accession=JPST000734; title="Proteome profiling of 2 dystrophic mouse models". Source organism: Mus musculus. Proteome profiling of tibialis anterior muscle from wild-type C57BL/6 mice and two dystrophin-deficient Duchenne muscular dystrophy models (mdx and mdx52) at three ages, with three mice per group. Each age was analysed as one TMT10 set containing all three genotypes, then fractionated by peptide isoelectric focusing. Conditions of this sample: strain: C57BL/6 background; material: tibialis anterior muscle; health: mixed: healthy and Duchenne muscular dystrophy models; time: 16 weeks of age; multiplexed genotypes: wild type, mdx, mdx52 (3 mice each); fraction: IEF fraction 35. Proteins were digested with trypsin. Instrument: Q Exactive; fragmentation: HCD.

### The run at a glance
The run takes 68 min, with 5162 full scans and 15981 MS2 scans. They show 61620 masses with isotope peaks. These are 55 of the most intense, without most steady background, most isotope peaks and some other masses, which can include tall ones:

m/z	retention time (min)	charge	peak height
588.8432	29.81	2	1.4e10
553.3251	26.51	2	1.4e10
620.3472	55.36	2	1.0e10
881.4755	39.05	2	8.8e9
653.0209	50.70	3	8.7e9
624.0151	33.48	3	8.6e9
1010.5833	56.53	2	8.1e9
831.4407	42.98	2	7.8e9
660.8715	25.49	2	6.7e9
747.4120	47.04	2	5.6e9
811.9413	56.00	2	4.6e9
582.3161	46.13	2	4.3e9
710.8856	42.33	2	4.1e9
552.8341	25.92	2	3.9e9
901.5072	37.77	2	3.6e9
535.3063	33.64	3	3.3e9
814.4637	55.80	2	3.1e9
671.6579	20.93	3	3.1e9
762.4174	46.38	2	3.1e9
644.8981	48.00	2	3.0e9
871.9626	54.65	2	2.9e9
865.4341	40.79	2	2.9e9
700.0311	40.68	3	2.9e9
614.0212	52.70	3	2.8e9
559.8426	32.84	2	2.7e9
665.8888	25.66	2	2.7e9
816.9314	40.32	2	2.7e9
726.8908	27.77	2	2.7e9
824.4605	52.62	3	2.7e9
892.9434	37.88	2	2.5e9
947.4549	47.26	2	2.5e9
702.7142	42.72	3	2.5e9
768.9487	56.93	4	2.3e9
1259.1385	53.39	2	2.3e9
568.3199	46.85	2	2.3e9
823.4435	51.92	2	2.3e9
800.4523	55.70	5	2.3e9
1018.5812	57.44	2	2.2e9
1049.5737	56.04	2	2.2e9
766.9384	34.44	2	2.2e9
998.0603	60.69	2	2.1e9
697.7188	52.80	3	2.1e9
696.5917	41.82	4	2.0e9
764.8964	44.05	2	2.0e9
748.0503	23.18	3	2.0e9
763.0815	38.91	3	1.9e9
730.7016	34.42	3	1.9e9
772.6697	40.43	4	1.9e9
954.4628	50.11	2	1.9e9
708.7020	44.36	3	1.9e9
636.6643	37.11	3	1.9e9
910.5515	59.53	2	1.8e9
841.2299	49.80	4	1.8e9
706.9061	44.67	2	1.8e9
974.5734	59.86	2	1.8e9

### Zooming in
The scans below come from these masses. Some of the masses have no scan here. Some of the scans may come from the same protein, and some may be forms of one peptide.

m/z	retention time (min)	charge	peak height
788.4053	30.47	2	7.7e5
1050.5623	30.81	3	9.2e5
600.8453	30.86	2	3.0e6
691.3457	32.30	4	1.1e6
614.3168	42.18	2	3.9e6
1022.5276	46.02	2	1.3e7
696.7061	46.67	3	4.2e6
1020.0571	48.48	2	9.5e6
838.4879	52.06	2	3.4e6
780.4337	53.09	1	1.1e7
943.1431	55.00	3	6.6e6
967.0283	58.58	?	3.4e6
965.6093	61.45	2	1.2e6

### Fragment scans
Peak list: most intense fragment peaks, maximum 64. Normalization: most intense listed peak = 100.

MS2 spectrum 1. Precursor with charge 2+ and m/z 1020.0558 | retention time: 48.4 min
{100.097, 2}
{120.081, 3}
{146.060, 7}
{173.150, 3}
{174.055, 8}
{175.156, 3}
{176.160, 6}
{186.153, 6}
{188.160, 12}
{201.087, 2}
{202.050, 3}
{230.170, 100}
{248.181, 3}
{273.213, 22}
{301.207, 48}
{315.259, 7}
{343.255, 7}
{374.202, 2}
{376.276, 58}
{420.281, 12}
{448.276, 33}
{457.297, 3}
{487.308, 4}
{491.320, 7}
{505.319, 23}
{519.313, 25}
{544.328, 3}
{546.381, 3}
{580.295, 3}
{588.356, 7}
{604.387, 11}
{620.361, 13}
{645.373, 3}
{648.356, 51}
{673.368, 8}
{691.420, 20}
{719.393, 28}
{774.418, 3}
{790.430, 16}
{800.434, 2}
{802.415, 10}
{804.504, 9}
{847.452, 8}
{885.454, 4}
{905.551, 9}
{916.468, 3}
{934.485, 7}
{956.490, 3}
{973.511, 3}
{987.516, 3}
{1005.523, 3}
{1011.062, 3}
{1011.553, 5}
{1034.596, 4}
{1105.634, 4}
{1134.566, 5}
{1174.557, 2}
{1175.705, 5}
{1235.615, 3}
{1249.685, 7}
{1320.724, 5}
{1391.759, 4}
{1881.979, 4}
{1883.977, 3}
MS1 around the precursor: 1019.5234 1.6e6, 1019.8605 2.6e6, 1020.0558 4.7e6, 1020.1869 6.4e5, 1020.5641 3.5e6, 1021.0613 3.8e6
Fragment ions: 376.28 (y1), 505.32 (y2), 604.39 (y3), 691.42 (y4), 804.50 (y5), 905.55 (y6), 1034.60 (y7), 1105.63 (y8), 1249.69 (y10), 1320.72 (y11), 1391.76 (y12), 301.21 (b1), 448.28 (b2), 519.31 (b3), 648.36 (b4), 719.39 (b5), 790.43 (b6), 847.45 (b7), 934.49 (b8), 1005.52 (b9), 1134.57 (b10), 1235.62 (b11), 487.31 (y2-H2O), 916.47 (b8-H2O), 987.52 (b9-H2O), 273.21 (a1), 420.28 (a2), 491.32 (a3), 620.36 (a4), 1011.55 (precursor-NH3++), 201.09 (int(AE)), 120.08 (imm. F), 230.17 (intact tag)
Peptide: [TMT6plex]-AFAEAAGSAETLSVEK[TMT6plex] (confident)

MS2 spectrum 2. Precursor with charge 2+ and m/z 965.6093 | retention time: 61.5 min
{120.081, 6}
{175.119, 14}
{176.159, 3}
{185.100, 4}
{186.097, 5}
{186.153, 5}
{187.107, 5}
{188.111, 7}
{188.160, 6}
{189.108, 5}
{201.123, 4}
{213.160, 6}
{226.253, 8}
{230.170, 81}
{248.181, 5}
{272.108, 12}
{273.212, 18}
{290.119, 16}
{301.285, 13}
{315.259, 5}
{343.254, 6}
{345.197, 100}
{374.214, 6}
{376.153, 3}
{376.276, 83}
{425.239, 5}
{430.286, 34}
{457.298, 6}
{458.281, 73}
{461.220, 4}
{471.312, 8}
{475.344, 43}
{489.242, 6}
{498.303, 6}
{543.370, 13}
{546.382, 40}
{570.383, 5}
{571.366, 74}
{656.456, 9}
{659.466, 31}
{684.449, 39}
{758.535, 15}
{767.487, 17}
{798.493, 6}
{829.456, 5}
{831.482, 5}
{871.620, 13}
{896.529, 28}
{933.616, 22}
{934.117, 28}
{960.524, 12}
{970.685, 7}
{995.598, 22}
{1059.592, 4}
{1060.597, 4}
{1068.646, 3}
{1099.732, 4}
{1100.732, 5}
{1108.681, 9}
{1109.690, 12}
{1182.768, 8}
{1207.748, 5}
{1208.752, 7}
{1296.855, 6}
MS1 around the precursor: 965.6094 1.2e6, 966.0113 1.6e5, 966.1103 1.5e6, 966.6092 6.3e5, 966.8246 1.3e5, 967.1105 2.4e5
Fragment ions: 376.28 (y1), 475.34 (y2), 546.38 (y3), 659.47 (y4), 758.54 (y5), 871.62 (y6), 970.69 (y7), 1099.73 (y8), 345.20 (b1), 458.28 (b2), 571.37 (b3), 684.45 (b4), 831.48 (b5), 960.52 (b6), 1059.59 (b7), 1182.77 (y9-CH4SO), 767.49 (b5-CH4SO), 896.53 (b6-CH4SO), 995.60 (b7-CH4SO), 1108.68 (b8-CH4SO), 1207.75 (b9-CH4SO), 430.29 (a2), 543.37 (a3), 656.46 (a4), 213.16 (int(VL)), 374.21 (int(LLM[Oxidation])), 376.15 (int(M[Oxidation]EV)), 230.17 (intact tag), 1060.60 (b7 isotope), 1100.73 (y8 isotope), 1109.69 (b8-CH4SO isotope), 1208.75 (b9-CH4SO isotope)
Peptide: [TMT6plex]-DILLM[Oxidation]EVLVLAVK[TMT6plex] (confident)

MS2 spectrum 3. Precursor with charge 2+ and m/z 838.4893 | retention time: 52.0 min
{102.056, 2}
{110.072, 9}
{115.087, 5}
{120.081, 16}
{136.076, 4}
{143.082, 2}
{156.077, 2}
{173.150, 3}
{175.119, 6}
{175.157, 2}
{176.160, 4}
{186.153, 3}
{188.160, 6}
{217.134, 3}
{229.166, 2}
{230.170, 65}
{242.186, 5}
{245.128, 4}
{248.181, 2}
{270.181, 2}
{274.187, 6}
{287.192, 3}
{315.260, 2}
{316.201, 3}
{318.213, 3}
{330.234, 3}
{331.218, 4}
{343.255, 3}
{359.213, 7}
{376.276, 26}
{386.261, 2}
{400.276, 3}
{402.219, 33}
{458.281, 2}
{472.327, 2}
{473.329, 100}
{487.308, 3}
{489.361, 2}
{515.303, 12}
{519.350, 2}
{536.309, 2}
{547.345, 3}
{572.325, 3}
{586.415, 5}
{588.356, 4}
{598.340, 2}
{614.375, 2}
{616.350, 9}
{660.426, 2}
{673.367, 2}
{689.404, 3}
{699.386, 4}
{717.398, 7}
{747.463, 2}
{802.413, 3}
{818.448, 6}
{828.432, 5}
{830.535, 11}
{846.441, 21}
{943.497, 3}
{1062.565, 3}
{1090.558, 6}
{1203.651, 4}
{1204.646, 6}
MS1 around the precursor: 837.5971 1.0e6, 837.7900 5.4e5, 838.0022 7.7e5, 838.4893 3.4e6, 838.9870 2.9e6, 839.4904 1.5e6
Fragment ions: 376.28 (y1), 473.33 (y2), 586.42 (y3), 830.54 (y5), 287.19 (b1), 402.22 (b2), 515.30 (b3), 616.35 (b4), 717.40 (b5), 846.44 (b6), 943.50 (b7), 1090.56 (b8), 1203.65 (b9), 598.34 (b4-H2O), 699.39 (b5-H2O), 828.43 (b6-H2O), 487.31 (a3), 588.36 (a4), 689.40 (a5), 818.45 (a6), 1062.57 (a8), 217.13 (int(PF-CO)), 245.13 (int(PF)), 102.06 (imm. E), 120.08 (imm. F), 230.17 (intact tag)
Peptide: [TMT6plex]-GDLTTEPFLPK[TMT6plex] (confident)

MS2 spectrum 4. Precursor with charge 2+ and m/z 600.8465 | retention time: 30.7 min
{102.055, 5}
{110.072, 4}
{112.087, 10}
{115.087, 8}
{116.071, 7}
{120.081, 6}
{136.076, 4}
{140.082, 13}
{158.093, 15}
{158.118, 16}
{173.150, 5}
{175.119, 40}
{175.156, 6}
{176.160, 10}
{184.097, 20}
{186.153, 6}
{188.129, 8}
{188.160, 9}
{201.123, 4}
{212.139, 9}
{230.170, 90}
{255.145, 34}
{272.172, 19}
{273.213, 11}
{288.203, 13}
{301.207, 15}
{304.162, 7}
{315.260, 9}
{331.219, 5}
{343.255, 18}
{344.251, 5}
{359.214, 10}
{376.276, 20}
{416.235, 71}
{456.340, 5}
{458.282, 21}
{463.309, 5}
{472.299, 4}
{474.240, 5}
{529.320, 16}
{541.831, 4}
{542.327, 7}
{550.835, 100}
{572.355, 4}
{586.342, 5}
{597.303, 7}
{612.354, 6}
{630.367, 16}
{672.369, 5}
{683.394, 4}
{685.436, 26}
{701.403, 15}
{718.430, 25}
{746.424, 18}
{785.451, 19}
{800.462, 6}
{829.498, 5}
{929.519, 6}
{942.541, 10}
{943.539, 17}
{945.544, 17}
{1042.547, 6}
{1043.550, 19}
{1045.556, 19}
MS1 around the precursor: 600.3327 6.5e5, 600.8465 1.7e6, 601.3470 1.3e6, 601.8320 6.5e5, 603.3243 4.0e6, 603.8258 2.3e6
Fragment ions: 175.12 (y1), 272.17 (y2), 672.37 (y5), 785.45 (y6), 301.21 (b1), 416.24 (b2), 529.32 (b3), 630.37 (b4), 701.40 (b5), 929.52 (b6), 158.09 (y1-NH3), 255.15 (y2-NH3), 612.35 (b4-H2O), 683.39 (b5-H2O), 273.21 (a1), 112.09 (imm. R-NH3), 230.17 (intact tag)
Peptide: [TMT6plex]-ADITAK[Succinyl]PR (probable)

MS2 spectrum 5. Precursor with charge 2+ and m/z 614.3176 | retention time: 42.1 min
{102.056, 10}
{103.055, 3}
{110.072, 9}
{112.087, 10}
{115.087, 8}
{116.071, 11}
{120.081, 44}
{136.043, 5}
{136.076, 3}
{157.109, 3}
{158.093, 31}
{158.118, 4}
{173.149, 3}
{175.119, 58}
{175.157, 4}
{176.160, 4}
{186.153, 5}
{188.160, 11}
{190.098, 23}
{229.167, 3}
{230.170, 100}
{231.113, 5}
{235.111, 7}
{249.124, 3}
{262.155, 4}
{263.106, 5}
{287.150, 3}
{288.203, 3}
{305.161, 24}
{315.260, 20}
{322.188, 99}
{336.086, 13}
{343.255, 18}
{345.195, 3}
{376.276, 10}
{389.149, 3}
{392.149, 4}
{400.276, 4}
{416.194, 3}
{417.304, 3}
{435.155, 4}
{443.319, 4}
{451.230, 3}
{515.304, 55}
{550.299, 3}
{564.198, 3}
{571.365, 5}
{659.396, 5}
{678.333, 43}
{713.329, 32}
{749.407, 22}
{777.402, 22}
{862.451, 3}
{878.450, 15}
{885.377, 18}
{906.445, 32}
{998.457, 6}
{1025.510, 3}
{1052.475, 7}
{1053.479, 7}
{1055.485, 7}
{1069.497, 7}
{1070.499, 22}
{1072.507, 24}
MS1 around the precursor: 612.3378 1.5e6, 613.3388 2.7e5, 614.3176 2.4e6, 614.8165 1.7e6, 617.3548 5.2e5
Fragment ions: 175.12 (y1), 322.19 (y2), 451.23 (y3), 550.30 (y4), 713.33 (y5), 885.38 (y7), 343.26 (b1), 400.28 (b2), 515.30 (b3), 678.33 (b4), 777.40 (b5), 906.45 (b6), 157.11 (y1-H2O), 158.09 (y1-NH3), 305.16 (y2-NH3), 315.26 (a1), 749.41 (a5), 878.45 (a6), 235.11 (int(M[Dioxidation]V-CO)), 263.11 (int(M[Dioxidation]V)), 336.09 (int(GDM[Dioxidation])), 392.15 (int(M[Dioxidation]VE)), 435.16 (int(GDM[Dioxidation]V)), 102.06 (imm. E), 112.09 (imm. R-NH3), 120.08 (imm. F), 230.17 (intact tag)
Peptide: [TMT6plex]-IGDM[Dioxidation]VEFR (probable)

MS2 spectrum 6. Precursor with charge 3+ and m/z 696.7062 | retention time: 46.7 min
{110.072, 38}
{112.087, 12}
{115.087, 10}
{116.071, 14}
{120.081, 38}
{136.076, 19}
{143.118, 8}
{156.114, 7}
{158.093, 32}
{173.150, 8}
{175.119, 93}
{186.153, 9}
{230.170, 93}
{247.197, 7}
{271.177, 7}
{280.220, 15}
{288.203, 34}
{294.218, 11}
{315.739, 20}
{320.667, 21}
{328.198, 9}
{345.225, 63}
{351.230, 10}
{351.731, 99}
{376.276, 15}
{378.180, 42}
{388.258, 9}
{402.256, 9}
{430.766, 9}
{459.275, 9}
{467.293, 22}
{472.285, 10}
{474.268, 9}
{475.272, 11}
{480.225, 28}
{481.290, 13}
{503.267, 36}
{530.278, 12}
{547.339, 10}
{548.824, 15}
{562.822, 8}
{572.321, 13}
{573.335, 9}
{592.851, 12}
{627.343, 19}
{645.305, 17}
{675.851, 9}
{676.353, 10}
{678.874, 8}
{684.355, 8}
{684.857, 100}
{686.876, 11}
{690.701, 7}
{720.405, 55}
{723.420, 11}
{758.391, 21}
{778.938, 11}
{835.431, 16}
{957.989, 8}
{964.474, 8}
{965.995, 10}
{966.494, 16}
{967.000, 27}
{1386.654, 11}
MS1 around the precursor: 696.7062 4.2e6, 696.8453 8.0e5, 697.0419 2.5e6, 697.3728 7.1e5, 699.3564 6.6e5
Fragment ions: 175.12 (y1), 288.20 (y2), 345.23 (y3), 474.27 (y4), 573.34 (y5), 720.41 (y6), 835.43 (y7), 964.47 (y8), 1386.65 (y12), 294.22 (b1++), 351.73 (b2++), 402.26 (b3++), 430.77 (b4++), 481.29 (b5++), 562.82 (b6++), 627.34 (b7++), 684.86 (b8++), 758.39 (b9++), 158.09 (y1-NH3), 271.18 (y2-NH3), 328.20 (y3-NH3), 472.29 (b5-H2O++), 675.85 (b8-H2O++), 690.70 (precursor-H2O+++), 112.09 (imm. R-NH3), 120.08 (imm. F), 136.08 (imm. Y), 230.17 (intact tag), 676.35 (b8-H2O++ isotope)
Peptide: [TMT6plex]-K[TMT6plex]DTGTYEDFVEGLR (confident)

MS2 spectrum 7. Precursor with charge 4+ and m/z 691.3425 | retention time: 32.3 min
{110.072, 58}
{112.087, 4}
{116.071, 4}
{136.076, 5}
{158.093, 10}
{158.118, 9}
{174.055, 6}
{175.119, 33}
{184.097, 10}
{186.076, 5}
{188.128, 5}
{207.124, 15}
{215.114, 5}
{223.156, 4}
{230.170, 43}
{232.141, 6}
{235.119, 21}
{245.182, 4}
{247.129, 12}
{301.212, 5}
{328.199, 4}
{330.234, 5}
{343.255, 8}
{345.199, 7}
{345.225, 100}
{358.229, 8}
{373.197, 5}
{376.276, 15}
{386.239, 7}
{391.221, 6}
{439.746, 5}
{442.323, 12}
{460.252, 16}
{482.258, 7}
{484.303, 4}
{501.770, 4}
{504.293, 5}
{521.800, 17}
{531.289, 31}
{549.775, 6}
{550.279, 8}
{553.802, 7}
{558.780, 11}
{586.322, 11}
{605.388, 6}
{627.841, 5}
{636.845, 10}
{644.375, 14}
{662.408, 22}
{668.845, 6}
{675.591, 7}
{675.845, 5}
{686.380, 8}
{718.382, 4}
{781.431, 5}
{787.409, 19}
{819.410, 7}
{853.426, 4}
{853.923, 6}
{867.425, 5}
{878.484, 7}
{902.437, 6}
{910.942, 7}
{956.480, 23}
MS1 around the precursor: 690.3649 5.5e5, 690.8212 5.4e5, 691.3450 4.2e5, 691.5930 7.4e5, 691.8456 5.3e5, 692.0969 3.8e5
Fragment ions: 175.12 (y1), 232.14 (y2), 345.23 (y3), 460.25 (y4), 531.29 (y5), 644.38 (y6), 781.43 (y7), 391.22 (y7++), 878.48 (y8), 439.75 (y8++), 358.23 (b1), 553.80 (b5++), 668.85 (b7++), 718.38 (b8++), 819.41 (b10++), 158.09 (y1-NH3), 215.11 (y2-NH3), 328.20 (y3-NH3), 330.23 (a1), 207.12 (int(PH-CO)), 235.12 (int(PH)), 110.07 (imm. H), 112.09 (imm. R-NH3), 230.17 (intact tag)
Peptide: [TMT6plex]-QM[Oxidation]EK[TMT6plex]DETVSDC[Carbamidomethyl]SPHIAN[Deamidated]IGR (confident)

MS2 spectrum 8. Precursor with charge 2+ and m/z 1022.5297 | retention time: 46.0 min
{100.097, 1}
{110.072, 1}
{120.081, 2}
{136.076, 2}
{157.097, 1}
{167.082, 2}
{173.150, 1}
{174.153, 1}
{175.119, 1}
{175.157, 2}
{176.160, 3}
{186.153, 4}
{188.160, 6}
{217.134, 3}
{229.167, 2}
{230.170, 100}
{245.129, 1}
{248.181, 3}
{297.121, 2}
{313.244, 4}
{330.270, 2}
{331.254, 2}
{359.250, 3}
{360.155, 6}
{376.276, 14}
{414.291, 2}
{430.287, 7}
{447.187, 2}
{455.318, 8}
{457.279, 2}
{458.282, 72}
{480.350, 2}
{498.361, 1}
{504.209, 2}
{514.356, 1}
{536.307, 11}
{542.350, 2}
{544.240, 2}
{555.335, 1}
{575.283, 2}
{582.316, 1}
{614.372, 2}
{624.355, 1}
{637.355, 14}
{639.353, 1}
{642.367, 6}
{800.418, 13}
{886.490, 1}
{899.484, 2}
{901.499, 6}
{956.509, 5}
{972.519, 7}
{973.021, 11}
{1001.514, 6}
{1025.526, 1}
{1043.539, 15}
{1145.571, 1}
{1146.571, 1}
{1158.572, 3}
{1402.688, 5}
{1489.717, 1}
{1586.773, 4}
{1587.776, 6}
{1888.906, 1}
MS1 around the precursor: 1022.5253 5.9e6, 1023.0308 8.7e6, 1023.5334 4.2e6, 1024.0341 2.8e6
Fragment ions: 376.28 (y1), 536.31 (y2), 637.36 (y3), 800.42 (y4), 899.48 (y5), 956.51 (y6), 1043.54 (y7), 1158.57 (y8), 1402.69 (y10), 1489.72 (y11), 1586.77 (y12), 458.28 (b1), 555.34 (b2), 642.37 (b3), 886.49 (b5), 1001.51 (b6), 1145.57 (b8), 359.25 (y1-NH3), 1025.53 (y7-H2O), 624.36 (b3-H2O), 430.29 (a1), 614.37 (a3), 157.10 (int(GV)), 217.13 (int(PF-CO)), 245.13 (int(PF)), 360.16 (int(PFD)), 447.19 (int(SPFD)), 504.21 (int(PFDSG)), 544.24 (int(PSPFD)), 120.08 (imm. F), 136.08 (imm. Y), 230.17 (intact tag), 1146.57 (b8 isotope), 1587.78 (y12 isotope)
Peptide: [TMT6plex]-K[Succinyl]PSPFDSGVYTC[Carbamidomethyl]K[TMT6plex] (probable)

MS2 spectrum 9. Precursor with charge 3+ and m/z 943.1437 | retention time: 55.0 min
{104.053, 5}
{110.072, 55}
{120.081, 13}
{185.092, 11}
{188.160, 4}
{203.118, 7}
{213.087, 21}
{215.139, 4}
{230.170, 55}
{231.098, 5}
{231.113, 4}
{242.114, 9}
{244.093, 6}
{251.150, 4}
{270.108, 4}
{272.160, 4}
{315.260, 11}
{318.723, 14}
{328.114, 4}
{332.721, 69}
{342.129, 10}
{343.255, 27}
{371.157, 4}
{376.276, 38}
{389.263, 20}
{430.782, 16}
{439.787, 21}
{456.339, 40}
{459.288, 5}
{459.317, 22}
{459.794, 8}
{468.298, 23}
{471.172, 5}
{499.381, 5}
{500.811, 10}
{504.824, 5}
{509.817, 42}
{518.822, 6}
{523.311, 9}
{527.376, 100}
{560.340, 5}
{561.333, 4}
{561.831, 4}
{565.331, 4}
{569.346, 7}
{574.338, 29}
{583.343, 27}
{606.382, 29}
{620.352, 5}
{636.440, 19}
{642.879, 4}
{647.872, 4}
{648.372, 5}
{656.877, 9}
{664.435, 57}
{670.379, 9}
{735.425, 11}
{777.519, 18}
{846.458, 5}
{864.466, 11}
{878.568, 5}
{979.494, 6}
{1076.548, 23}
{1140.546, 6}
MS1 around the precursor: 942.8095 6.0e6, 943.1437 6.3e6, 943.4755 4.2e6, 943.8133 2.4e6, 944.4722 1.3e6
Fragment ions: 376.28 (y1), 523.31 (y2), 670.38 (y3), 1140.55 (y7), 343.26 (b1), 456.34 (b2), 527.38 (b3), 664.44 (b4), 332.72 (b4++), 777.52 (b5), 389.26 (b5++), 878.57 (b6), 439.79 (b6++), 468.30 (b7++), 518.82 (b8++), 583.34 (b9++), 656.88 (b10++), 606.38 (y3-CH4SO), 735.43 (y4-CH4SO), 864.47 (y5-CH4SO), 979.49 (y6-CH4SO), 1076.55 (y7-CH4SO), 430.78 (b6-H2O++), 459.29 (b7-H2O++), 509.82 (b8-H2O++), 574.34 (b9-H2O++), 647.87 (b10-H2O++), 315.26 (a1), 499.38 (a3), 636.44 (a4), 185.09 (int(DP-CO)), 213.09 (int(DP)), 215.14 (int(LT)), 231.10 (int(TE)), 244.09 (int(QD)), 251.15 (int(HL)), 272.16 (int(LTG)), 328.11 (int(DPD)), 342.13 (int(PDE)), 471.17 (int(PDEE)), 104.05 (imm. M), 110.07 (imm. H), 120.08 (imm. F), 230.17 (intact tag), 459.79 (b7-H2O++ isotope), 648.37 (b10-H2O++ isotope)
Peptide: [TMT6plex]-ILAHLTGTEFMQDPDEEFM[Oxidation]K[TMT6plex] isolated at M+1 (confident)

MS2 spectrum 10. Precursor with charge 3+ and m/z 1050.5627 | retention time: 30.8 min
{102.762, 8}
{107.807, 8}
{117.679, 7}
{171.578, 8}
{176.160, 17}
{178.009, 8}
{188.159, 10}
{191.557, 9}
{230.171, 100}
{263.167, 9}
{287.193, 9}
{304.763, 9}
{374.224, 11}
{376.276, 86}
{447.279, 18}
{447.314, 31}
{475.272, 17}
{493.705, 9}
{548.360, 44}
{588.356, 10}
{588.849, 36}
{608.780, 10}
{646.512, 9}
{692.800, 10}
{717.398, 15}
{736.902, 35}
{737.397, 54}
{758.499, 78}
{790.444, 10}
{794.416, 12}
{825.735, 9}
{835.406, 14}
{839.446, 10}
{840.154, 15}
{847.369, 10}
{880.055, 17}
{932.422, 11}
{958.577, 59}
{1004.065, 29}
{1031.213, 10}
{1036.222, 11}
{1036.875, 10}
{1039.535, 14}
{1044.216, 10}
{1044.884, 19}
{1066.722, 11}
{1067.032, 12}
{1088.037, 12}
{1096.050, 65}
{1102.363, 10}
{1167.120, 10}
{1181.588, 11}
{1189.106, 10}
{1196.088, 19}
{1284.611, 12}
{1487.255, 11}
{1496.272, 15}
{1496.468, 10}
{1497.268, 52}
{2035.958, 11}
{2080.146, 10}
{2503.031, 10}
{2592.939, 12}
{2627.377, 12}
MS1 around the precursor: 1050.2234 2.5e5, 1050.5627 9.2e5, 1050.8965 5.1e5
Fragment ions: 376.28 (y1), 447.31 (y2), 548.36 (y3), 758.50 (y5), 958.58 (y7), 736.90 (y11++), 794.42 (y12++), 287.19 (b1), 374.22 (b2), 475.27 (b3), 588.36 (b4), 717.40 (b5), 1096.05 (b15++), 1196.09 (b17++), 447.28 (a3), 1044.22 (precursor-H2O+++), 230.17 (intact tag), 737.40 (y11++ isotope)
Peptide: [TMT6plex]-GSTIETEQK[TMT6plex]EDRNEDAEPITAK[TMT6plex] isolated at M+1 (confident)

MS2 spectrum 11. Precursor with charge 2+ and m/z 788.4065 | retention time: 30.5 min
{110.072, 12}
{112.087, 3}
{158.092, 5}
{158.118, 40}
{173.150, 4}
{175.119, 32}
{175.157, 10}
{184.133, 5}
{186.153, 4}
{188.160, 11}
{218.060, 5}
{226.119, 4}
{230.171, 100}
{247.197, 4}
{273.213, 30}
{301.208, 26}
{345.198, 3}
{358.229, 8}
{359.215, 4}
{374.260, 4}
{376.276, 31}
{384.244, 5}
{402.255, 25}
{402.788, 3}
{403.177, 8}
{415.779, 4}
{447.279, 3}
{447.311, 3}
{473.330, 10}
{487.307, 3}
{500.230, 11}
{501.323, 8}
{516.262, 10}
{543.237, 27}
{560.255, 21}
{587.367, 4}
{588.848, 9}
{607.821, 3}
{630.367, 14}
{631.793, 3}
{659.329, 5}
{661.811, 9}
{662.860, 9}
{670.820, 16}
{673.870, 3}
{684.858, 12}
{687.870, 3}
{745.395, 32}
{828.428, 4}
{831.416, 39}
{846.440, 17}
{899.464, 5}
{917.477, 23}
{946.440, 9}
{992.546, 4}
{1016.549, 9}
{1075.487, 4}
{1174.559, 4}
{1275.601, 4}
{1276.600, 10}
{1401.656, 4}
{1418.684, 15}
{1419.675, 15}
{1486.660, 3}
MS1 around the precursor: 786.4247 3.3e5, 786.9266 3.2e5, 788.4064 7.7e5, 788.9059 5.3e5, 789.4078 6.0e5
Fragment ions: 175.12 (y1), 560.26 (y5), 659.33 (y6), 831.42 (y8), 946.44 (y9), 1075.49 (y10), 1174.56 (y11), 1275.60 (y12), 301.21 (b1), 402.26 (b2), 501.32 (b3), 630.37 (b4), 745.40 (b5), 846.44 (b6), 917.48 (b7), 1016.55 (b8), 158.09 (y1-NH3), 543.24 (y5-NH3), 384.24 (b2-H2O), 828.43 (b6-H2O), 899.46 (b7-H2O), 273.21 (a1), 374.26 (a2), 473.33 (a3), 218.06 (int(GC[Carbamidomethyl])), 226.12 (int(PAG)), 112.09 (imm. R-NH3), 230.17 (intact tag)
Peptide: [TMT6plex]-ATVEDTAVPAGC[Carbamidomethyl]R (confident)

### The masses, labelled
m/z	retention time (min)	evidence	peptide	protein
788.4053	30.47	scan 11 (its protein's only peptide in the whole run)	[TMT6plex]-ATVEDTAVPAGC[Carbamidomethyl]R	Nagpa (rests on one peptide)
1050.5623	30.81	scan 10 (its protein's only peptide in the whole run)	[TMT6plex]-GSTIETEQK[TMT6plex]EDRNEDAEPITAK[TMT6plex] isolated at M+1	Enah (rests on one peptide)
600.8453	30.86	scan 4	[TMT6plex]-ADITAK[Succinyl]PR	Mybph
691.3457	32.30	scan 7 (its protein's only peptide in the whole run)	[TMT6plex]-QM[Oxidation]EK[TMT6plex]DETVSDC[Carbamidomethyl]SPHIAN[Deamidated]IGR	Capzb (rests on one peptide)
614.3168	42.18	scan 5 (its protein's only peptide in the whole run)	[TMT6plex]-IGDM[Dioxidation]VEFR	Cyb5r1 (rests on one peptide)
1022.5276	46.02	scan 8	[TMT6plex]-K[Succinyl]PSPFDSGVYTC[Carbamidomethyl]K[TMT6plex]	Mybph
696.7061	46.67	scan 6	[TMT6plex]-K[TMT6plex]DTGTYEDFVEGLR	Myl3
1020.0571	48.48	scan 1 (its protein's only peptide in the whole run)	[TMT6plex]-AFAEAAGSAETLSVEK[TMT6plex]	Plcd1 (rests on one peptide)
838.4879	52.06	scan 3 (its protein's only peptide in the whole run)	[TMT6plex]-GDLTTEPFLPK[TMT6plex]	Slc35a2 (rests on one peptide)
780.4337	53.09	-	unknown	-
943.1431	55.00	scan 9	[TMT6plex]-ILAHLTGTEFMQDPDEEFM[Oxidation]K[TMT6plex] isolated at M+1	Pdlim7
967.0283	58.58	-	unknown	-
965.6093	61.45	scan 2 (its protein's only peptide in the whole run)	[TMT6plex]-DILLM[Oxidation]EVLVLAVK[TMT6plex]	Adck1 (rests on one peptide)

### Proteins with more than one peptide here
- Scans 4 and 8: 2 peptides of Myosin-binding protein H (Mybph, P70402). These scans cover residues 370-377 and 449-461 of its 483 residues.